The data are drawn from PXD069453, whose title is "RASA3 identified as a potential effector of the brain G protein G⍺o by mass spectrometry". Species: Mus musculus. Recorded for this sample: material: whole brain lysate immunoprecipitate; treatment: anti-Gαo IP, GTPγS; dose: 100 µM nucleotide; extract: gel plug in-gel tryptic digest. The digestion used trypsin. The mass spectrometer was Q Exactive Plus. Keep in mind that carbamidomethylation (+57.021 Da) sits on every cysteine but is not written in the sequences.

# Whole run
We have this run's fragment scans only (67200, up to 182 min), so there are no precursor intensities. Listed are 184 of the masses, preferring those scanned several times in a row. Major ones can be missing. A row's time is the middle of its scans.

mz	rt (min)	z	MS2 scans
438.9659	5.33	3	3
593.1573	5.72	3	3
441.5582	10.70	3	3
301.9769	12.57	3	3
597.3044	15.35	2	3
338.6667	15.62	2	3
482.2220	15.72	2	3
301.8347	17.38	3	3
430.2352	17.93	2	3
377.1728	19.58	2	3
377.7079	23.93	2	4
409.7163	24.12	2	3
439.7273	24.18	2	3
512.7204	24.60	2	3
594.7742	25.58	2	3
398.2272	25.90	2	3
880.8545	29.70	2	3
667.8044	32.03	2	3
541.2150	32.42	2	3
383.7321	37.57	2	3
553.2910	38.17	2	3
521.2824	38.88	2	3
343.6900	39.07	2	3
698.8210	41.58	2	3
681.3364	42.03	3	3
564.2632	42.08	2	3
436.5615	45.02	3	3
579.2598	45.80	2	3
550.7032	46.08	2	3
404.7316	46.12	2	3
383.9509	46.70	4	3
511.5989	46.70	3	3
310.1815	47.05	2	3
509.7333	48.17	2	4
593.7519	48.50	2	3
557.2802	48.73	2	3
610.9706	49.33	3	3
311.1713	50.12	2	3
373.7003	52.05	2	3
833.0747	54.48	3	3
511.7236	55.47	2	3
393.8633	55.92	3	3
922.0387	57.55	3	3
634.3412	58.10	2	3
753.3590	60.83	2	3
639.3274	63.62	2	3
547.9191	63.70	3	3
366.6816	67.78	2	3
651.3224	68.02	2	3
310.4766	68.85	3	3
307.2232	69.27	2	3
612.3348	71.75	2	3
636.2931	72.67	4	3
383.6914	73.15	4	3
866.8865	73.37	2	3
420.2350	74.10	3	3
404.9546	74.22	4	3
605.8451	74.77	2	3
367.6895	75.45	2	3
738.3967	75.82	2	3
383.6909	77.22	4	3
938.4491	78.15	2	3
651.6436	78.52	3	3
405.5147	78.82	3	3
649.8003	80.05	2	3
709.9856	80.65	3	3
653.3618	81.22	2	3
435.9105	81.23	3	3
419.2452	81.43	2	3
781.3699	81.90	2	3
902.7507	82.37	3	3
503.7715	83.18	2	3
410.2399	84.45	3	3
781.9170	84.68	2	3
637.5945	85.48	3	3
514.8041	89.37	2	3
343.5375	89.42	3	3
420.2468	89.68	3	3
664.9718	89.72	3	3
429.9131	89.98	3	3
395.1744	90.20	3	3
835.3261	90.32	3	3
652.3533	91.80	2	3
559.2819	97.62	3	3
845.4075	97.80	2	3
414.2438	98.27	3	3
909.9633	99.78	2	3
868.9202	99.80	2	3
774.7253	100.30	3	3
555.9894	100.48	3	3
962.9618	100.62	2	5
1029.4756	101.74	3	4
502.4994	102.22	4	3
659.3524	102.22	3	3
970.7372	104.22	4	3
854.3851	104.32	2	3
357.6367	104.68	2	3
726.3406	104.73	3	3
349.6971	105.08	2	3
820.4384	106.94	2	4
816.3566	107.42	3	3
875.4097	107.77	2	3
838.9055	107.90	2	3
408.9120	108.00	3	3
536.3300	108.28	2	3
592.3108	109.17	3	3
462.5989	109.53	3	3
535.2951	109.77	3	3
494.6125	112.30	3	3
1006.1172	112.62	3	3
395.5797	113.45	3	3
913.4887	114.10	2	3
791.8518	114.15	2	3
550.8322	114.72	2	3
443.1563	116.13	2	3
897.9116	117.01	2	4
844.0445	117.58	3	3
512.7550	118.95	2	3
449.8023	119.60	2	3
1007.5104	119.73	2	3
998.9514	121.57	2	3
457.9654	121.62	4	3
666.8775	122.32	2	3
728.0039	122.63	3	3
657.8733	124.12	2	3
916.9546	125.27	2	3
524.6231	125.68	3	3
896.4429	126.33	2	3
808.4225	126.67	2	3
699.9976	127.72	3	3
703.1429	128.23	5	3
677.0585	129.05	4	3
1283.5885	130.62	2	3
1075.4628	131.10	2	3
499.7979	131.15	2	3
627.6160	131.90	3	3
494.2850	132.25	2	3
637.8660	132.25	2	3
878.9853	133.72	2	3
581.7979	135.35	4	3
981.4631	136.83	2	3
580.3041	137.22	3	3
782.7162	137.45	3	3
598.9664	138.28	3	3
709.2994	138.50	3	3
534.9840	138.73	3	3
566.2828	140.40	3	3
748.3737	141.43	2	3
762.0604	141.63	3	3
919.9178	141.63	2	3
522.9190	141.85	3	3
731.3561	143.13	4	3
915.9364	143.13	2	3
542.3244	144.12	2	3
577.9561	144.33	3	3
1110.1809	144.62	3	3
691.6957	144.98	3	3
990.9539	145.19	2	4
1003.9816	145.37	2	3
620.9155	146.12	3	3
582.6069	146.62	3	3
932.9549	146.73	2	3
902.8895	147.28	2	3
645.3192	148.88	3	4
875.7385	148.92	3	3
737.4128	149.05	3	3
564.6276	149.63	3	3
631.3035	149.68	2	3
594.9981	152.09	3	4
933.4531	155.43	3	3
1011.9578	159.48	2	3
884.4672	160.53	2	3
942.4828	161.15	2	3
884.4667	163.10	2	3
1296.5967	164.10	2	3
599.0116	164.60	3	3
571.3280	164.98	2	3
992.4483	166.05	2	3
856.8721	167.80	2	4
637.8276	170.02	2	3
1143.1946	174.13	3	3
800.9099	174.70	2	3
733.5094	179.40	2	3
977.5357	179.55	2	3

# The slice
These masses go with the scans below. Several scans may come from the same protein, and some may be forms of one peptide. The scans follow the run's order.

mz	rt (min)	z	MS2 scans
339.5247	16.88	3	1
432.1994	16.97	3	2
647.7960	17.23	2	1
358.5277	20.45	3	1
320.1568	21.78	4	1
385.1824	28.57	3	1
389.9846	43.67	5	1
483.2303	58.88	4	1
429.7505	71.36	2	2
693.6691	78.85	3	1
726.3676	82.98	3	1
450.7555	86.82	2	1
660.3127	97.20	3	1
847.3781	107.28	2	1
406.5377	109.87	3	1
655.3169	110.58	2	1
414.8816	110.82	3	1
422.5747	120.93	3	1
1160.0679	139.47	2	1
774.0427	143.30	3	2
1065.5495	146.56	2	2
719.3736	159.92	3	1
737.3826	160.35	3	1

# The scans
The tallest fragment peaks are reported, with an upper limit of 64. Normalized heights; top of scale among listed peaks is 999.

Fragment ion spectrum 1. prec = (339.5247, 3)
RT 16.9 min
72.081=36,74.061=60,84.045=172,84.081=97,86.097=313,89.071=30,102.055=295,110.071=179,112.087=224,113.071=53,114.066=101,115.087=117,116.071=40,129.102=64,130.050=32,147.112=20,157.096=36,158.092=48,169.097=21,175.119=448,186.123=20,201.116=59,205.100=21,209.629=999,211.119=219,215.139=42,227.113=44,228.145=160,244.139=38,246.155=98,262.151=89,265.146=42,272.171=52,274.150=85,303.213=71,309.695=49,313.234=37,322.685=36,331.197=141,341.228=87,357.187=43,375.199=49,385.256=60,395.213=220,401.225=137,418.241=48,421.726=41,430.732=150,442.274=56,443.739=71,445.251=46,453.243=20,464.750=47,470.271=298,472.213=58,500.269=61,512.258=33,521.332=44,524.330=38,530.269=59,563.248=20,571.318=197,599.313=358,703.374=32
Rank 1: ARLEESRR
Reliability: 95%
Other candidates: none found
Source protein: Spectrin beta chain, non-erythrocytic 1 (Sptbn1, Q62261)
Peak assignments:
84.05 immonium E-H2O
86.10 immonium L/I
102.06 immonium E
112.09 immonium R-NH3
158.09 y1-NH3
175.12 y1
201.12 y3-NH3++
209.63 y3++
211.12 b2-NH3
228.15 b2
244.14 internal-SR
265.15 y4-H2O++
274.15 y4++
313.23 a3
341.23 b3
395.21 y6++
401.23 y3-NH3
421.73 b7++
442.27 a4
453.24 b4-NH3
464.75 y7-NH3++
470.27 b4
530.27 y4-NH3
571.32 a5
599.31 b5

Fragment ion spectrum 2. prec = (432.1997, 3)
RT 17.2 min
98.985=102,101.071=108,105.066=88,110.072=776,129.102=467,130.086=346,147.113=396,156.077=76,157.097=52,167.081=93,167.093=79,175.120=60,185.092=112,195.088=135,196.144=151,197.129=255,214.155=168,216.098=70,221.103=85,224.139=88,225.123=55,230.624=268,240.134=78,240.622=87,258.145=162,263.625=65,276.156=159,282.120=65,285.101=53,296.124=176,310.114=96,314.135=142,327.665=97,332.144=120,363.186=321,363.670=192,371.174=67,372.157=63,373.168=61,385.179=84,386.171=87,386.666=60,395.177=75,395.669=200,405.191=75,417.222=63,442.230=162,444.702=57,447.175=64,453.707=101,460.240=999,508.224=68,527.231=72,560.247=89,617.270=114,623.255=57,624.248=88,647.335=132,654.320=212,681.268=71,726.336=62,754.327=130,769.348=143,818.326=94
Rank 1: QLM[Oxidation]HN[Deamidated]GHPSEK
Reliability: 99%
Other candidates: none found
Source protein: Spectrin beta chain, non-erythrocytic 1 (Sptbn1, Q62261)
Peak assignments:
101.07 a1
110.07 immonium H
129.10 y1-H2O
130.09 y1-NH3
147.11 y1
157.10 internal-PS-CO
167.08 internal-PS-H2O
167.09 internal-GH-CO
185.09 internal-PS
195.09 internal-GH
214.16 a2
224.14 b2-H2O
225.12 b2-NH3
230.62 y4++
258.15 y2-H2O
263.63 b4++
276.16 y2
285.10 internal-M[Oxidation]H
296.12 internal-PSE-H2O
310.11 internal-HN[Deamidated]G
314.14 internal-PSE
327.67 y6++
363.19 y3
371.17 b3-H2O
372.16 b3-NH3
385.18 y7++
442.23 y4-H2O
444.70 y8-H2O++
447.18 internal-HN[Deamidated]GH
453.71 y8++
460.24 y4
623.26 b5-H2O
624.25 b5-NH3
654.32 y6
681.27 b6-NH3
769.35 y7
818.33 b7-NH3

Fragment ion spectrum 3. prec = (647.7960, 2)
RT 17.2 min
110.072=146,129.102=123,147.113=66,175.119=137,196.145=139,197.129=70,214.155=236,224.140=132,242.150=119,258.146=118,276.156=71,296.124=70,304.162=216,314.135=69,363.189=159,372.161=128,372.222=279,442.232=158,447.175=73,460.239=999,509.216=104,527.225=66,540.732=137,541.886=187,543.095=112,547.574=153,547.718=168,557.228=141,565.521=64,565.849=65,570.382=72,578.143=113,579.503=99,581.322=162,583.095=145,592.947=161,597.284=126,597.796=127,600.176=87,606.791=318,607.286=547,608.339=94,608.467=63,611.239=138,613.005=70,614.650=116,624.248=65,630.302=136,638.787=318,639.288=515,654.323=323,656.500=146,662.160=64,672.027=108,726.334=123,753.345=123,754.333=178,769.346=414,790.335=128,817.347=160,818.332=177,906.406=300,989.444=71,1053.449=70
Same neutral mass as scan 2, in a different charge state and at about the same time. The peaks in common include scan 2's y1, y2, y3, y4, y6 and y7.
Rank 1: QLM[Oxidation]HN[Deamidated]GHPSEK
Reliability: 99%
Other candidates: none found
Source protein: Spectrin beta chain, non-erythrocytic 1 (Sptbn1, Q62261)
Peak assignments:
110.07 immonium H
129.10 y1-H2O
147.11 y1
214.16 a2
224.14 b2-H2O
242.15 b2
258.15 y2-H2O
276.16 y2
296.12 internal-PSE-H2O
314.14 internal-PSE
363.19 y3
372.16 b3-NH3
442.23 y4-H2O
447.18 internal-HN[Deamidated]GH
460.24 y4
509.22 b4-NH3
527.23 y9++
624.25 b5-NH3
638.79 precursor-H2O++
639.29 precursor-NH3++
654.32 y6
769.35 y7
817.35 b7-H2O
818.33 b7-NH3
906.41 y8
989.44 y9-CH4SO
1053.45 y9

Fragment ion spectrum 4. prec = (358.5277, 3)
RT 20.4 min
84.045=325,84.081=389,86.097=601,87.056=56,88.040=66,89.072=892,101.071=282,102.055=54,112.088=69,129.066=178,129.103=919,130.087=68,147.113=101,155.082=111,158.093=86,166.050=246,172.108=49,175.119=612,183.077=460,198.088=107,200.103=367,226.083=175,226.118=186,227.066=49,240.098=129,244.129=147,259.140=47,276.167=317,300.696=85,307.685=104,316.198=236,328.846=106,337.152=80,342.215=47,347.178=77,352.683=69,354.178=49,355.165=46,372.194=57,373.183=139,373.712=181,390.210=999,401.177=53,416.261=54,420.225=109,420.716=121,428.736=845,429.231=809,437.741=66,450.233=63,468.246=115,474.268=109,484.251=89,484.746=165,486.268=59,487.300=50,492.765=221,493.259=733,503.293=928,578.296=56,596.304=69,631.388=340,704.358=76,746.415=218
Rank 1: AQQDKLNTR
Reliability: 99%
Other candidates: none found
Source protein: Spectrin beta chain, non-erythrocytic 1 (Sptbn1, Q62261)
Peak assignments:
84.05 immonium Q-NH3
84.08 immonium K-NH3
86.10 immonium L/I
87.06 immonium N
88.04 immonium D
101.07 immonium Q
112.09 immonium R-NH3
158.09 y1-NH3
172.11 a2
175.12 y1
183.08 b2-NH3
200.10 b2
244.13 internal-DK
259.14 y2-NH3
276.17 y2
307.69 y5-NH3++
316.20 y5++
373.18 y3-NH3
373.71 y6++
390.21 y3
428.74 y7-H2O++
429.23 y7-NH3++
437.74 y7++
450.23 b8++
486.27 y4-NH3
492.77 y8-H2O++
493.26 y8-NH3++
503.29 y4
631.39 y5
746.42 y6

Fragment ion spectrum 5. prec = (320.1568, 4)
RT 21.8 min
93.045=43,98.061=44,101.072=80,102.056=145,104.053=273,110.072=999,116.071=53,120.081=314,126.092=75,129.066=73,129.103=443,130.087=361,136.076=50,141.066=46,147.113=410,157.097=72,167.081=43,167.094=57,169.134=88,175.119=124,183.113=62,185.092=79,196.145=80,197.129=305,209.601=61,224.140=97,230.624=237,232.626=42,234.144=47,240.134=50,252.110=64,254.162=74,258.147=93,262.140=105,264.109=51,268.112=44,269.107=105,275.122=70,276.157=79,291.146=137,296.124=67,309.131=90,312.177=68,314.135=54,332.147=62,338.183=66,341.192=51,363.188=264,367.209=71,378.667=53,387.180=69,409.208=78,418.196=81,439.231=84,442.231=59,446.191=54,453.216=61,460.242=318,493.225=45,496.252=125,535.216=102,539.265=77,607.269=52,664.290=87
Relative to scan 2, the neutral mass is about 16.98 Da lighter. Shared peaks include that scan's y1, y2, y3, y4 and y4++.
Rank 1: QLMHNGHPSEK
Reliability: 99%
Other candidates: none found
Source protein: Spectrin beta chain, non-erythrocytic 1 (Sptbn1, Q62261)
Peak assignments:
101.07 a1
102.06 immonium E
104.05 immonium M
110.07 immonium H
129.10 y1-H2O
130.09 y1-NH3
147.11 y1
157.10 internal-PS-CO
167.08 internal-PS-H2O
185.09 internal-PS
224.14 b2-H2O
230.62 y4++
252.11 internal-HN
258.15 y2-H2O
269.11 internal-MH
276.16 y2
296.12 internal-PSE-H2O
309.13 internal-HNG
314.14 internal-PSE
363.19 y3
442.23 y4-H2O
446.19 internal-HNGH
453.22 y8++
460.24 y4
493.23 b4-NH3
607.27 b5-NH3
664.29 b6-NH3

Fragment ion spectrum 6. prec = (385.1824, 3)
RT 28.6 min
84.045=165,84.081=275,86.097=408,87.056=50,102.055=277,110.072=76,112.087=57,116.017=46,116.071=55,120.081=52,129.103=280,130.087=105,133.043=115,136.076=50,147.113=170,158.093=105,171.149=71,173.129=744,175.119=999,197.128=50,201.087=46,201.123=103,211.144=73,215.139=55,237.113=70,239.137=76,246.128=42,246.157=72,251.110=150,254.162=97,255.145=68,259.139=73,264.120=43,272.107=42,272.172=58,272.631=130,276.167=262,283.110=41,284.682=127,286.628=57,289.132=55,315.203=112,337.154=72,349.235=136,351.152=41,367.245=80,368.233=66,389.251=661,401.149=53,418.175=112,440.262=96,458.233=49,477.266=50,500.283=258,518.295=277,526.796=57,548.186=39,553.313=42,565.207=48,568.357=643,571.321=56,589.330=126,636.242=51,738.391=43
Rank 1: CKEM[Oxidation]AELTR
Reliability: 99%
Other candidates: none found
Source protein: Spectrin beta chain, non-erythrocytic 1 (Sptbn1, Q62261)
Peak assignments:
84.05 immonium E-H2O
84.08 immonium K-NH3
86.10 immonium L/I
102.06 immonium E
112.09 immonium R-NH3
133.04 a1
158.09 y1-NH3
175.12 y1
197.13 internal-LT-H2O
201.09 internal-AE
215.14 internal-LT
246.13 y6+++
259.14 y2-NH3
272.11 b2-NH3
276.17 y2
283.11 b4++
289.13 b2
389.25 y3
401.15 b3-NH3
418.18 b3
500.28 y4-H2O
518.30 y4
548.19 b4-NH3
565.21 b4
571.32 y5-H2O
589.33 y5
636.24 b5

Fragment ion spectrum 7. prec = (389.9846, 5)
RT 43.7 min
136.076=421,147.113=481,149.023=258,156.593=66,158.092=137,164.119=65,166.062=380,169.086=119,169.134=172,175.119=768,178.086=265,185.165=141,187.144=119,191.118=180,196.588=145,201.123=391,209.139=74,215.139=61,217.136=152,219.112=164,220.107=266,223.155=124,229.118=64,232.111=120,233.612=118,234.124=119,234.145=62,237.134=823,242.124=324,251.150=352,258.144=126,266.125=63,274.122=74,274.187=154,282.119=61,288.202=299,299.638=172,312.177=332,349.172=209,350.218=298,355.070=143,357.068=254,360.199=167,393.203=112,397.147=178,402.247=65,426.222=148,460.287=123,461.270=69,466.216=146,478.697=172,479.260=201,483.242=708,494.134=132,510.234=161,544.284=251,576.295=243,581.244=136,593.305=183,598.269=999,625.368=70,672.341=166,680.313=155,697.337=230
Rank 1: VHLENM[Oxidation]GSHDIVDGNHR
Reliability: 99%
Other candidates: none found
Source protein: Spectrin beta chain, non-erythrocytic 1 (Sptbn1, Q62261) (or a close relative)
Peak assignments:
156.59 y2++
158.09 y1-NH3
175.12 y1
201.12 internal-DI-CO
209.14 a2
223.16 internal-HL-CO
229.12 internal-DI
233.61 y4-NH3++
237.13 b2
242.12 y4++
251.15 internal-HL
282.12 internal-GSH
299.64 y5++
312.18 y2
349.17 y6++
350.22 b3
397.15 internal-GSHD
426.22 y3
466.22 y4-NH3
479.26 b4
483.24 y4
581.24 y5-NH3
593.31 b5
598.27 y5
680.31 y6-NH3
697.34 y6

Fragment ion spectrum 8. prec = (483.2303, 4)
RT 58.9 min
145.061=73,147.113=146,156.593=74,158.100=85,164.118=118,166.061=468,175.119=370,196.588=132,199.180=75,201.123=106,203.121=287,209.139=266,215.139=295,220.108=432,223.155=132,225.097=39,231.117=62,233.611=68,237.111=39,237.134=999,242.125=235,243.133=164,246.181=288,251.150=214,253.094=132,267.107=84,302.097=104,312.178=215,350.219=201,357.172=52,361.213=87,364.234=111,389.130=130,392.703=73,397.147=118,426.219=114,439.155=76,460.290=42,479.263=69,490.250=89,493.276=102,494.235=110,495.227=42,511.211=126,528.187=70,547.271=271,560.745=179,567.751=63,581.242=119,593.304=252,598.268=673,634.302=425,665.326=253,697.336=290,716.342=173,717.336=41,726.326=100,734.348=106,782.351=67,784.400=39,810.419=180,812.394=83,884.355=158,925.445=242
Compared with scan 7, this peptide measures about 15.99 Da lighter. The peaks in common include that scan's b5, y1, y2, y2++, y3, y4++, y5 and y6.
Rank 1: VHLENMGSHDIVDGNHR
Reliability: 99%
Other candidates: none found
Source protein: Spectrin beta chain, non-erythrocytic 1 (Sptbn1, Q62261) (or a close relative)
Peak assignments:
145.06 internal-GS
156.59 y2++
175.12 y1
209.14 a2
215.14 internal-LE-CO
223.16 internal-HL-CO
225.10 internal-SH
233.61 y4-NH3++
237.13 b2
242.13 y4++
243.13 internal-LE
251.15 internal-HL
253.09 internal-HD
312.18 y2
350.22 b3
397.15 internal-GSHD
426.22 y3
479.26 b4
494.24 internal-HLEN
560.75 b10++
581.24 y5-NH3
593.30 b5
598.27 y5
697.34 y6
726.33 y13++
810.42 y7
925.45 y8

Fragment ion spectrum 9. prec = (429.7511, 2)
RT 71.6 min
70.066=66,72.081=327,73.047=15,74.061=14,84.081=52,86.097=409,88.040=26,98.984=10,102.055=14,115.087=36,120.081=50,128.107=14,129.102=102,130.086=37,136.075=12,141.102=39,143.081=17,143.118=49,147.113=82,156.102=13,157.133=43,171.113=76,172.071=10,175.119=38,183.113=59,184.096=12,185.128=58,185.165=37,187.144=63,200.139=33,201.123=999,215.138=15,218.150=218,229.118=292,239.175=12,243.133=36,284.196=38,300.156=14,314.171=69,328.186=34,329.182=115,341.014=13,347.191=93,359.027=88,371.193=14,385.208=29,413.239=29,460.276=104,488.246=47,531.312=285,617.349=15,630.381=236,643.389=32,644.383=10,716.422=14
Rank 1: DLVAIEAK
Reliability: 99%
Other candidates: none found
Source protein: Spectrin beta chain, non-erythrocytic 1 (Sptbn1, Q62261)
Peak assignments:
72.08 immonium V
84.08 immonium K-NH3
86.10 immonium L/I
88.04 a1
102.06 immonium E
129.10 y1-H2O
130.09 y1-NH3
143.12 internal-VA-CO
147.11 y1
157.13 internal-AI-CO
171.11 internal-VA
185.13 internal-AI
200.14 y2-H2O
201.12 a2
215.14 internal-IE-CO
218.15 y2
229.12 b2
243.13 internal-IE
284.20 internal-LVA
314.17 internal-AIE
328.19 b3
329.18 y3-H2O
347.19 y3
385.21 internal-AIEA
413.24 internal-VAIE
460.28 y4
531.31 y5
630.38 y6

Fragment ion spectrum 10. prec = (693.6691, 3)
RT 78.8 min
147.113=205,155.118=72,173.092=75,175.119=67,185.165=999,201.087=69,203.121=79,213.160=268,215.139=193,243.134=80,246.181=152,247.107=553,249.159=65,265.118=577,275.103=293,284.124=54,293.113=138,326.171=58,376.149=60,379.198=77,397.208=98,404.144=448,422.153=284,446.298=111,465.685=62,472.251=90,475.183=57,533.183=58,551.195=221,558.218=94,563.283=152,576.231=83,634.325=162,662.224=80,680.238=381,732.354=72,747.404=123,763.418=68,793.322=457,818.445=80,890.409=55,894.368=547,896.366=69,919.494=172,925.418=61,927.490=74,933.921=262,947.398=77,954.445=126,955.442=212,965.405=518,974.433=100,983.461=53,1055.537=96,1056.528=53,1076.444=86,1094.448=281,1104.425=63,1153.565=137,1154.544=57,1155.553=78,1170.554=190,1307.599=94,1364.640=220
Rank 1: IVSSNDVGHDEYSTQ[Deamidated]SLVK
Reliability: 95%
Other candidates: none found
Source protein: Spectrin beta chain, non-erythrocytic 1 (Sptbn1, Q62261)
Peak assignments:
147.11 y1
185.17 a2
213.16 b2
215.14 y4-NH3++
246.18 y2
404.14 internal-SSND
446.30 y4
732.35 y13++
763.42 y7
890.41 y16++
933.92 y17++
983.46 y18++
1170.55 y10
1364.64 y12

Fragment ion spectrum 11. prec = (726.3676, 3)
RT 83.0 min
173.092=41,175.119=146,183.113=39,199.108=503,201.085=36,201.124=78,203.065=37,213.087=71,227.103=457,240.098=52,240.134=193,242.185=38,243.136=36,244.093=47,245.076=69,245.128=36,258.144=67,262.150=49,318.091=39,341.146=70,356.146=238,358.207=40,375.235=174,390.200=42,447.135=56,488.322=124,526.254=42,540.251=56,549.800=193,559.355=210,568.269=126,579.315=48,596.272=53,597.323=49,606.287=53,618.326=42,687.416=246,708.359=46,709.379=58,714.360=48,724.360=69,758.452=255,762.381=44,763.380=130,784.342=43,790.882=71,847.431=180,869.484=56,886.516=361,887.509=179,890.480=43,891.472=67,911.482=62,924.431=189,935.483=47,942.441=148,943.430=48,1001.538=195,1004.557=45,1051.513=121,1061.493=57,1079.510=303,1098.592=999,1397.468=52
Rank 1: [Delta:H(2)C(2)]-EAEKLESEHPDQAQAILSR
Reliability: 90%
Other candidates: none found
Source protein: Spectrin beta chain, non-erythrocytic 1 (Sptbn1, Q62261)
Peak assignments:
173.09 internal-AE-CO
175.12 y1
183.11 internal-LS-H2O
199.11 a2
201.09 internal-AE
201.12 internal-LS
213.09 internal-PD
227.10 b2
240.13 internal-EK-H2O
242.19 internal-KL
243.14 internal-LE
244.09 internal-DQ
245.13 y2-NH3
258.14 internal-EK
262.15 y2
341.15 internal-PDQ
356.15 b3
358.21 y3-NH3
375.24 y3
488.32 y4
540.25 b9++
549.80 y10++
559.36 y5
579.32 b5-H2O
597.32 b5
618.33 y11++
687.42 y6
708.36 b6-H2O
758.45 y7
790.88 y14++
847.43 y15++
869.48 y8-NH3
886.52 y8
911.48 y16++
924.43 b8-H2O
942.44 b8
1001.54 y9
1051.51 a9
1061.49 b9-H2O
1079.51 b9
1098.59 y10

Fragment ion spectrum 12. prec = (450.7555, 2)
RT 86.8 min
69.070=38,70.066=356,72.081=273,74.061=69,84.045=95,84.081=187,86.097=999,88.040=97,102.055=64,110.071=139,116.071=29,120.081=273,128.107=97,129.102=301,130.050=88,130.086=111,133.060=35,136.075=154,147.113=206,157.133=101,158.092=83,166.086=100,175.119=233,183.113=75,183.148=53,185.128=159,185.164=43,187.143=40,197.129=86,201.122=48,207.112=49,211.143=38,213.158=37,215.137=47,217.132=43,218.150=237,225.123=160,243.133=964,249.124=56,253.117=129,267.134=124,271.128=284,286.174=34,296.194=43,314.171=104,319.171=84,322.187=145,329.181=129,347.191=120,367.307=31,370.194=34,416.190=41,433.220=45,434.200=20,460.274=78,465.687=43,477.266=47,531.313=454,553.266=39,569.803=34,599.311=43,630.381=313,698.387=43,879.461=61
Against scan 9, the neutral mass is about 42.01 Da heavier. Shared peaks include that scan's y1, y2, y3, y4, y5 and y6. Moved by the same mass: that scan's b2 to 271.13, b3 to 370.19.
Rank 1: [Acetyl]-DLVAIEAK
Reliability: 80%
Other candidates: none found
Source protein: Spectrin beta chain, non-erythrocytic 1 (Sptbn1, Q62261), if the peptide is right
Peak assignments:
72.08 immonium V
84.05 immonium E-H2O
84.08 immonium K-NH3
86.10 immonium L/I
88.04 immonium D
102.06 immonium E
129.10 y1-H2O
130.05 a1
130.09 y1-NH3
147.11 y1
157.13 internal-AI-CO
185.13 internal-AI
185.16 internal-LV-CO
201.12 y2-NH3
213.16 internal-LV
218.15 y2
243.13 a2
253.12 b2-H2O
271.13 b2
314.17 internal-AIE
329.18 y3-H2O
347.19 y3
370.19 b3
460.27 y4
531.31 y5
630.38 y6

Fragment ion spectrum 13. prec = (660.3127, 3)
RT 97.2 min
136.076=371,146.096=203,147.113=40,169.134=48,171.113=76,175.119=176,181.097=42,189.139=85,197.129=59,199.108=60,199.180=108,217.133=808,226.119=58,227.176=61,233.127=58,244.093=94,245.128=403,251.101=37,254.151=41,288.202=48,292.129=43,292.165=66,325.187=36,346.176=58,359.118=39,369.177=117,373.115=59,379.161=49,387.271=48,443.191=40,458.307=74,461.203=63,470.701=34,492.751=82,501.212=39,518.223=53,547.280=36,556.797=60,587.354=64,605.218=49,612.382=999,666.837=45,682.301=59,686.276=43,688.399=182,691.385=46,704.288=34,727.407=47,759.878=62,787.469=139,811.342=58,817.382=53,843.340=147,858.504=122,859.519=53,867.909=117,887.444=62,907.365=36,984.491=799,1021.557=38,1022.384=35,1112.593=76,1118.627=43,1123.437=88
Rank 1: [Delta:H(2)C(2)]-FATDGEGYKPCDPQVIR
Reliability: 85%
Other candidates: none found
Source protein: Spectrin beta chain, non-erythrocytic 1 (Sptbn1, Q62261)
Peak assignments:
136.08 immonium Y
146.10 a1
175.12 y1
217.13 a2
226.12 internal-PQ
244.09 internal-GEG
245.13 b2
288.20 y2
292.17 internal-YK
325.19 internal-PQV
346.18 b3
359.12 internal-DGEG
373.12 internal-PCD
387.27 y3
443.19 b4-H2O
461.20 b4
492.75 y8++
501.21 internal-KPCD
518.22 b5
556.80 y9++
612.38 y5
666.84 y11++
686.28 b7-H2O
704.29 b7
727.41 y6
759.88 y13++
817.38 y14++
867.91 y15++
887.44 y7
984.49 y8
1112.59 y9

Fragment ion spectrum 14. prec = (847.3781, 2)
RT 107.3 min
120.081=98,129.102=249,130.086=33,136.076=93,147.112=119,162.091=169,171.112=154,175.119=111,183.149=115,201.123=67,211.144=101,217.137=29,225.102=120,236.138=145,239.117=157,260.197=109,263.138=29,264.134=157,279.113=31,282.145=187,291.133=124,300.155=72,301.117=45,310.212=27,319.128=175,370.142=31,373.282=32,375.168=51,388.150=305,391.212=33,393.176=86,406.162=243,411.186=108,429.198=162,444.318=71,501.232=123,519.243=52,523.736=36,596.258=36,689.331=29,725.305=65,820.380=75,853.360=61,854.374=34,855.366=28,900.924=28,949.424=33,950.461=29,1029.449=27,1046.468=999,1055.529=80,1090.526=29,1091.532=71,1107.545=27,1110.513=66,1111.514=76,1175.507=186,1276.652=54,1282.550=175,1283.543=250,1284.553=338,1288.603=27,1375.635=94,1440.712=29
Rank 1: [Acetyl]-FESLEPEMNNQASR
Reliability: 85%
Other candidates: none found
Source protein: Spectrin beta chain, non-erythrocytic 1 (Sptbn1, Q62261)
Peak assignments:
120.08 immonium F
162.09 a1
175.12 y1
201.12 internal-SL
291.13 a2
301.12 b2-H2O
319.13 b2
388.15 b3-H2O
406.16 b3
501.23 b4-H2O
519.24 b4
523.74 y9++
689.33 y6
820.38 y7
949.42 y8
1029.45 y9-NH3
1046.47 y9
1175.51 y10
1288.60 y11
1375.64 y12

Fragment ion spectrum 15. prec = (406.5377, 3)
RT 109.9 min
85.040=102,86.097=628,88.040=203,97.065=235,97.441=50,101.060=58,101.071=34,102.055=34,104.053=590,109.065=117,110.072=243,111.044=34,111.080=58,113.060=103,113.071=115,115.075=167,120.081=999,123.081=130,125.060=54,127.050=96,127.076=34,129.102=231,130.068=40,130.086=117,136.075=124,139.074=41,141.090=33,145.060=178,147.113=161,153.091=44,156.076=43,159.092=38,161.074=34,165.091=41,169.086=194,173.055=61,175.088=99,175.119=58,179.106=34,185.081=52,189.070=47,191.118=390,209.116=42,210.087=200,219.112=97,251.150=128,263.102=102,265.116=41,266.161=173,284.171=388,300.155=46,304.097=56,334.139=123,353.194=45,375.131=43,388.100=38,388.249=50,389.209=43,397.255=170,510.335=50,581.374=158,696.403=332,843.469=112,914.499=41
Rank 1: DGMAFN[Deamidated]ALIHK
Reliability: 99%
Other candidates: none found
Source protein: Spectrin beta chain, non-erythrocytic 1 (Sptbn1, Q62261)
Peak assignments:
86.10 immonium L/I
88.04 a1
104.05 immonium M
110.07 immonium H
120.08 immonium F
129.10 y1-H2O
130.09 y1-NH3
145.06 a2
147.11 y1
161.07 internal-GM-CO
173.06 b2
189.07 internal-GM
191.12 internal-AF-CO
219.11 internal-AF
251.15 internal-IH
263.10 internal-FN[Deamidated]
266.16 y2-H2O
284.17 y2
300.16 internal-N[Deamidated]AL
304.10 b3
334.14 internal-AFN[Deamidated]
375.13 b4
397.26 y3
510.34 y4
581.37 y5
696.40 y6
843.47 y7
914.50 y8

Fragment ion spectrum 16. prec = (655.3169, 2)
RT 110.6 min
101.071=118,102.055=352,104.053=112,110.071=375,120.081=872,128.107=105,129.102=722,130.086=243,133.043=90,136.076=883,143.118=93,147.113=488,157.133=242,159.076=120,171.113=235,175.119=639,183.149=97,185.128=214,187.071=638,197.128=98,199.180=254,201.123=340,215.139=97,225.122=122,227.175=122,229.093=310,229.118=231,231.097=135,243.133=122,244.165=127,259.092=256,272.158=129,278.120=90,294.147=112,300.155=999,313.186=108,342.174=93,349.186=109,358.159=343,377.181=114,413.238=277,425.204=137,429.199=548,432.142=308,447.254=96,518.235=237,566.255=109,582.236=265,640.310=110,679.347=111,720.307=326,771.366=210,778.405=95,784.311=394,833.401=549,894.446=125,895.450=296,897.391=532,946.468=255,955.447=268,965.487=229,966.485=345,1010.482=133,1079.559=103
Rank 1: DALLLW[Oxidation]CQM[Oxidation]K
Reliability: 90%
Other candidates: none found
Source protein: Spectrin beta chain, non-erythrocytic 1 (Sptbn1, Q62261) (or a close relative)
Peak assignments:
101.07 immonium Q
104.05 immonium M
129.10 y1-H2O
130.09 y1-NH3
133.04 immonium C(cam)
147.11 y1
159.08 a2
187.07 b2
272.16 a3
294.15 y2
300.16 b3
413.24 b4
518.24 y4-CH4SO
582.24 y4
784.31 y5
833.40 y6-CH4SO
897.39 y6
1010.48 y7

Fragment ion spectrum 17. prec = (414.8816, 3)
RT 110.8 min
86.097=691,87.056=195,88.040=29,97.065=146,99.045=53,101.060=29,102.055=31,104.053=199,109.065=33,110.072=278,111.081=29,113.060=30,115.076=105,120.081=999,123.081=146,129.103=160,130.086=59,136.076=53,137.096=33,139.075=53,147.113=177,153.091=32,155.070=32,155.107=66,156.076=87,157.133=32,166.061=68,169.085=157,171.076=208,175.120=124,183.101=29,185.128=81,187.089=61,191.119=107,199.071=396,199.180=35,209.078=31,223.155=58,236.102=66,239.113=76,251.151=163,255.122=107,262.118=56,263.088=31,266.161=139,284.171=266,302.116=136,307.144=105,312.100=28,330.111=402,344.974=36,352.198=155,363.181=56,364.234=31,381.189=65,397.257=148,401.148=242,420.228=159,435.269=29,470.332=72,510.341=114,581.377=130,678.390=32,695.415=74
Relative to scan 15, this peptide measures about 25.03 Da heavier. Shared peaks include that scan's y1, y2, y3, y4 and y5.
Rank 1: [Delta:H(2)C(2)]-DGMAFNALIHK
Reliability: 90%
Other candidates: none found
Source protein: Spectrin beta chain, non-erythrocytic 1 (Sptbn1, Q62261)
Peak assignments:
86.10 immonium L/I
87.06 immonium N
88.04 immonium D
104.05 immonium M
110.07 immonium H
120.08 immonium F
129.10 y1-H2O
130.09 y1-NH3
147.11 y1
157.13 internal-AL-CO
171.08 a2
185.13 internal-AL
199.07 b2
223.16 internal-IH-CO
251.15 internal-IH
262.12 internal-FN
266.16 y2-H2O
284.17 y2
302.12 a3
312.10 b3-H2O
330.11 b3
364.23 internal-LIH
397.26 y3
401.15 b4
435.27 internal-ALIH
510.34 y4
581.38 y5
678.39 y6-NH3
695.42 y6

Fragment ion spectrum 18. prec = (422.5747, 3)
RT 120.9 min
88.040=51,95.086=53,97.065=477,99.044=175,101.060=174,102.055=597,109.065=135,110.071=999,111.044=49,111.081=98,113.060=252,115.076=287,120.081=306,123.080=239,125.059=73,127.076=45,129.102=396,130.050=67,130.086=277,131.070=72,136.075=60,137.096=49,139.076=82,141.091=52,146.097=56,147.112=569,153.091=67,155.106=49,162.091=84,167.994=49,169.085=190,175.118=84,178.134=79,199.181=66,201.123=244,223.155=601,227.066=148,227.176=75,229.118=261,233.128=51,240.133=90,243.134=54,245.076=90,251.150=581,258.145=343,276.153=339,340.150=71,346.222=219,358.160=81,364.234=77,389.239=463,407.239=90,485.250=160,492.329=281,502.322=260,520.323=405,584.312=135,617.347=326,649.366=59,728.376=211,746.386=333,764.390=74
Rank 1: HLLGVEDLLQ[Deamidated]K
Reliability: 99%
Other candidates: none found
Source protein: Spectrin beta chain, non-erythrocytic 1 (Sptbn1, Q62261)
Peak assignments:
88.04 immonium D
102.06 immonium E
110.07 immonium H
129.10 y1-H2O
130.09 y1-NH3
147.11 y1
199.18 internal-LL-CO
201.12 internal-VE-CO
223.16 a2
227.07 internal-ED-H2O
227.18 internal-LL
229.12 internal-VE
243.13 internal-LQ[Deamidated]
245.08 internal-ED
251.15 b2
258.15 y2-H2O
276.15 y2
340.15 internal-EDL-H2O
346.22 b3-H2O
358.16 internal-EDL
364.23 b3
389.24 y3
492.33 a5
502.32 y4
520.32 b5
617.35 y5
649.37 b6
728.38 y6-H2O
746.39 y6
764.39 b7

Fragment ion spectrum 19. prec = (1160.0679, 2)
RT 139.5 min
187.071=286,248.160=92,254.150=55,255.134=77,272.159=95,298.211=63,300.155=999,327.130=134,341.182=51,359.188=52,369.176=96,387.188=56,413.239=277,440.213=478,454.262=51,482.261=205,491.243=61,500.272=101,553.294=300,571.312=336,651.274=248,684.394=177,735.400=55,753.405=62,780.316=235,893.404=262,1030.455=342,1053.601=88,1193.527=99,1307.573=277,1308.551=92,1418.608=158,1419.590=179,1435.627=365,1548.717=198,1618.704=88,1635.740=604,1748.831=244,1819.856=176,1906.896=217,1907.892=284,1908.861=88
Rank 1: DALLSALSIQNYHLECNETK
Reliability: 99%
Other candidates: none found
Source protein: Spectrin beta chain, non-erythrocytic 1 (Sptbn1, Q62261)
Peak assignments:
187.07 b2
248.16 y2
272.16 a3
298.21 internal-ALL
300.16 b3
359.19 y3-H2O
413.24 b4
482.26 b5-H2O
491.24 y4
500.27 b5
553.29 b6-H2O
571.31 b6
651.27 y5
684.39 b7
753.41 b8-H2O
780.32 y6
893.40 y7
1030.46 y8
1193.53 y9
1307.57 y10
1418.61 y11-NH3
1435.63 y11
1548.72 y12
1618.70 y13-NH3
1635.74 y13
1748.83 y14
1819.86 y15
1906.90 y16
1907.89 y16 isotope

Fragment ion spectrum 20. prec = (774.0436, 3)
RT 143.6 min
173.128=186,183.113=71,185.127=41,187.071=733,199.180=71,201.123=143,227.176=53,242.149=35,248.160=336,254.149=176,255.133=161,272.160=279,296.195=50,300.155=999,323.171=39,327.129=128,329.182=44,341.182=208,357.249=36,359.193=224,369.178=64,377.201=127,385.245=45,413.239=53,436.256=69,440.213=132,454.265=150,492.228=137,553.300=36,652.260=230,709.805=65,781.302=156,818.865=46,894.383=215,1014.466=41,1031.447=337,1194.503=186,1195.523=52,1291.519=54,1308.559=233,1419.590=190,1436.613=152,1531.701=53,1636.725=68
Compared with scan 19, the neutral mass is about 0.99 Da heavier. The peaks in common include that scan's b2, b3, b4 and y2. Moved by the same mass: scan 19's y4 to 492.23, y5 to 652.26, y6 to 781.30, y7 to 894.38, y8 to 1031.45.
Rank 1: DALLSALSIQNYHLECN[Deamidated]ETK
Reliability: 99%
Other candidates: none found
Source protein: Spectrin beta chain, non-erythrocytic 1 (Sptbn1, Q62261)
Peak assignments:
173.13 internal-LS-CO
183.11 internal-LS-H2O
185.13 internal-AL
187.07 b2
199.18 internal-LL-CO
201.12 internal-LS
227.18 internal-LL
242.15 internal-IQ
248.16 y2
272.16 a3
300.16 b3
329.18 internal-SIQ
359.19 y3-H2O
377.20 y3
385.25 a4
413.24 b4
492.23 y4
553.30 b6-H2O
652.26 y5
709.81 y11-H2O++
781.30 y6
818.87 y13++
894.38 y7
1031.45 y8
1194.50 y9
1291.52 y10-NH3
1308.56 y10
1419.59 y11-NH3
1436.61 y11
1636.73 y13

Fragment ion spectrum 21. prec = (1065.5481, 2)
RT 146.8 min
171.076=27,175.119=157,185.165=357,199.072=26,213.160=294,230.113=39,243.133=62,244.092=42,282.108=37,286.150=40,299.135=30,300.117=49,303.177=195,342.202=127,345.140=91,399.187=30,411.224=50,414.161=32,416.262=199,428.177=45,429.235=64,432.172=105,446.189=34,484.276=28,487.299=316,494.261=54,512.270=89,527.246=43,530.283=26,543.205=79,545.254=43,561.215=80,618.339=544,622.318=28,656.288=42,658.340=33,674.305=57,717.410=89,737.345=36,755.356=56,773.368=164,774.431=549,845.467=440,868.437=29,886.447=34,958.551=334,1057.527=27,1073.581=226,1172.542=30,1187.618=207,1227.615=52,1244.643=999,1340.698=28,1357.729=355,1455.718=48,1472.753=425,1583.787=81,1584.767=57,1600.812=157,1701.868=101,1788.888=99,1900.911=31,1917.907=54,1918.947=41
Rank 1: VIESTQDLGNDLAGVMALQR
Reliability: 99%
Other candidates: none found
Source protein: Spectrin beta chain, non-erythrocytic 1 (Sptbn1, Q62261)
Peak assignments:
175.12 y1
185.17 a2
213.16 b2
230.11 internal-TQ
243.13 internal-IE
244.09 internal-QD
286.15 y2-NH3
303.18 y2
342.20 b3
345.14 internal-TQD
411.22 b4-H2O
416.26 y3
429.24 b4
432.17 internal-STQD
446.19 internal-ESTQ
487.30 y4
512.27 b5-H2O
530.28 b5
618.34 y5
658.34 b6
717.41 y6
755.36 b7-H2O
773.37 b7
774.43 y7
845.47 y8
868.44 b8-H2O
886.45 b8
958.55 y9
1073.58 y10
1172.54 b11
1187.62 y11
1227.62 y12-NH3
1244.64 y12
1340.70 y13-NH3
1357.73 y13
1455.72 y14-NH3
1472.75 y14
1583.79 y15-NH3
1600.81 y15
1701.87 y16
1788.89 y17
1900.91 y18-NH3

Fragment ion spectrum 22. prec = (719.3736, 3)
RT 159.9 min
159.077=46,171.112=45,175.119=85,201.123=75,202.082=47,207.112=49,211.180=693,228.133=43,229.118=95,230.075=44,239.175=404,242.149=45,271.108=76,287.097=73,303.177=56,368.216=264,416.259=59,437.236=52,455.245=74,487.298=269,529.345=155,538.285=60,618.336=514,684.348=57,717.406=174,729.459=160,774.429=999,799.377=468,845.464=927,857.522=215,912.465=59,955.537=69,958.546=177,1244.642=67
Compared with scan 21, the neutral mass is about 26.02 Da heavier. The peaks in common include that scan's y3, y4, y5, y6, y7, y8, y9 and y12. Moved by the same mass: scan 21's b2 to 239.18, b3 to 368.22, b4 to 455.25, b6 to 684.35, b7 to 799.38.
Rank 1: [Delta:H(2)C(2)]-VIESTQDLGNDLAGVMALQR
Reliability: 85%
Other candidates: none found
Source protein: Spectrin beta chain, non-erythrocytic 1 (Sptbn1, Q62261)
Peak assignments:
171.11 internal-LG
175.12 y1
201.12 internal-DL-CO
202.08 internal-ND-CO
211.18 a2
228.13 internal-AGV
229.12 internal-DL
230.08 internal-ND
239.18 b2
242.15 internal-LQ
287.10 internal-GND
303.18 y2
368.22 b3
416.26 y3
437.24 b4-H2O
455.25 b4
487.30 y4
538.29 b5-H2O
618.34 y5
684.35 b6
717.41 y6
774.43 y7
799.38 b7
845.46 y8
912.47 b8
958.55 y9
1244.64 y12

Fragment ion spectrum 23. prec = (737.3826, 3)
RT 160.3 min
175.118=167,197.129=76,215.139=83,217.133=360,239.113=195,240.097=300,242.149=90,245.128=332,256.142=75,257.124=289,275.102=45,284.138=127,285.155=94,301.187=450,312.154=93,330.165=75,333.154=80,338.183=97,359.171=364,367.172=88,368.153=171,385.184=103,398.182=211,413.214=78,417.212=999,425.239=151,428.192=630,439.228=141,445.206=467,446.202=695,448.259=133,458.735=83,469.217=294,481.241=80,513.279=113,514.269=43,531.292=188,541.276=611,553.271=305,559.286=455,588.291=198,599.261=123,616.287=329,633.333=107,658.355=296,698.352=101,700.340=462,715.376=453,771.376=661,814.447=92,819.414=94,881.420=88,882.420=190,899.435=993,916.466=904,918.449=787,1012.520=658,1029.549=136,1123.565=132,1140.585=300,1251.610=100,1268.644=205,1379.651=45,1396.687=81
Rank 1: [Delta:H(2)C(2)]-FANSLVGVQQQLQAFNTYR
Reliability: 90%
Other candidates: none found
Source protein: Spectrin beta chain, non-erythrocytic 1 (Sptbn1, Q62261)
Peak assignments:
175.12 y1
217.13 a2
242.15 internal-QL
245.13 b2
257.12 internal-QQ
285.16 internal-GVQ
333.15 internal-AFN
338.18 y2
359.17 b3
385.18 internal-QQQ
413.21 internal-GVQQ
428.19 b4-H2O
439.23 y3
446.20 b4
531.29 a5
541.28 b5-H2O
553.27 y4
559.29 b5
658.36 b6
698.35 b7-NH3
700.34 y5
715.38 b7
771.38 y6
814.45 b8
881.42 y7-H2O
899.44 y7
1012.52 y8
1140.59 y9
1251.61 y10-NH3
1268.64 y10
1396.69 y11

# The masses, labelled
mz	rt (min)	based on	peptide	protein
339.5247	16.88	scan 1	ARLEESRR	Sptbn1
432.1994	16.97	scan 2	QLM[Oxidation]HN[Deamidated]GHPSEK	Sptbn1
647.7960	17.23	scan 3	QLM[Oxidation]HN[Deamidated]GHPSEK	Sptbn1
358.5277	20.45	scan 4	AQQDKLNTR	Sptbn1
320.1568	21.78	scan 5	QLMHNGHPSEK	Sptbn1
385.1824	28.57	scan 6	CKEM[Oxidation]AELTR	Sptbn1
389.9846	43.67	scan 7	VHLENM[Oxidation]GSHDIVDGNHR	Sptbn1 (or a close relative)
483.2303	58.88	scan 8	VHLENMGSHDIVDGNHR	Sptbn1 (or a close relative)
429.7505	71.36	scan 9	DLVAIEAK	Sptbn1
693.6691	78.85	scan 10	IVSSNDVGHDEYSTQ[Deamidated]SLVK	Sptbn1
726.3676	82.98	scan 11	[Delta:H(2)C(2)]-EAEKLESEHPDQAQAILSR	Sptbn1
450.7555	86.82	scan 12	[Acetyl]-DLVAIEAK (uncertain)	Sptbn1, if the peptide is right
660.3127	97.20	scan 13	[Delta:H(2)C(2)]-FATDGEGYKPCDPQVIR	Sptbn1
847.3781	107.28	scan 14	[Acetyl]-FESLEPEMNNQASR	Sptbn1
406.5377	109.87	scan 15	DGMAFN[Deamidated]ALIHK	Sptbn1
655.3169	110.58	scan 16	DALLLW[Oxidation]CQM[Oxidation]K	Sptbn1 (or a close relative)
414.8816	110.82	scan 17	[Delta:H(2)C(2)]-DGMAFNALIHK	Sptbn1
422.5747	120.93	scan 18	HLLGVEDLLQ[Deamidated]K	Sptbn1
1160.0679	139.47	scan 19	DALLSALSIQNYHLECNETK	Sptbn1
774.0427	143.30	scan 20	DALLSALSIQNYHLECN[Deamidated]ETK	Sptbn1
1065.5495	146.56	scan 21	VIESTQDLGNDLAGVMALQR	Sptbn1
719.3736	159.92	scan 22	[Delta:H(2)C(2)]-VIESTQDLGNDLAGVMALQR	Sptbn1
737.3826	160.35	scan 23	[Delta:H(2)C(2)]-FANSLVGVQQQLQAFNTYR	Sptbn1

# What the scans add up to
- Scans 1, 2, 3, 4, 5, 6, 7, 8, 9, 10, 11, 13, 14, 15, 16, 17, 18, 19, 20, 21, 22 and 23: 16 peptides of Spectrin beta chain, non-erythrocytic 1 (Sptbn1, Q62261). These scans cover residues 128-144, 177-186, 204-214, 330-348, 559-569, 594-610, 632-639, 766-784, 831-839, 891-904, 914-924, 928-936, 949-968, 977-996, 1004-1011 and 1018-1036 of its 2363 residues. 2 of the peptides could also come from a close relative. Scan 12 may belong here too.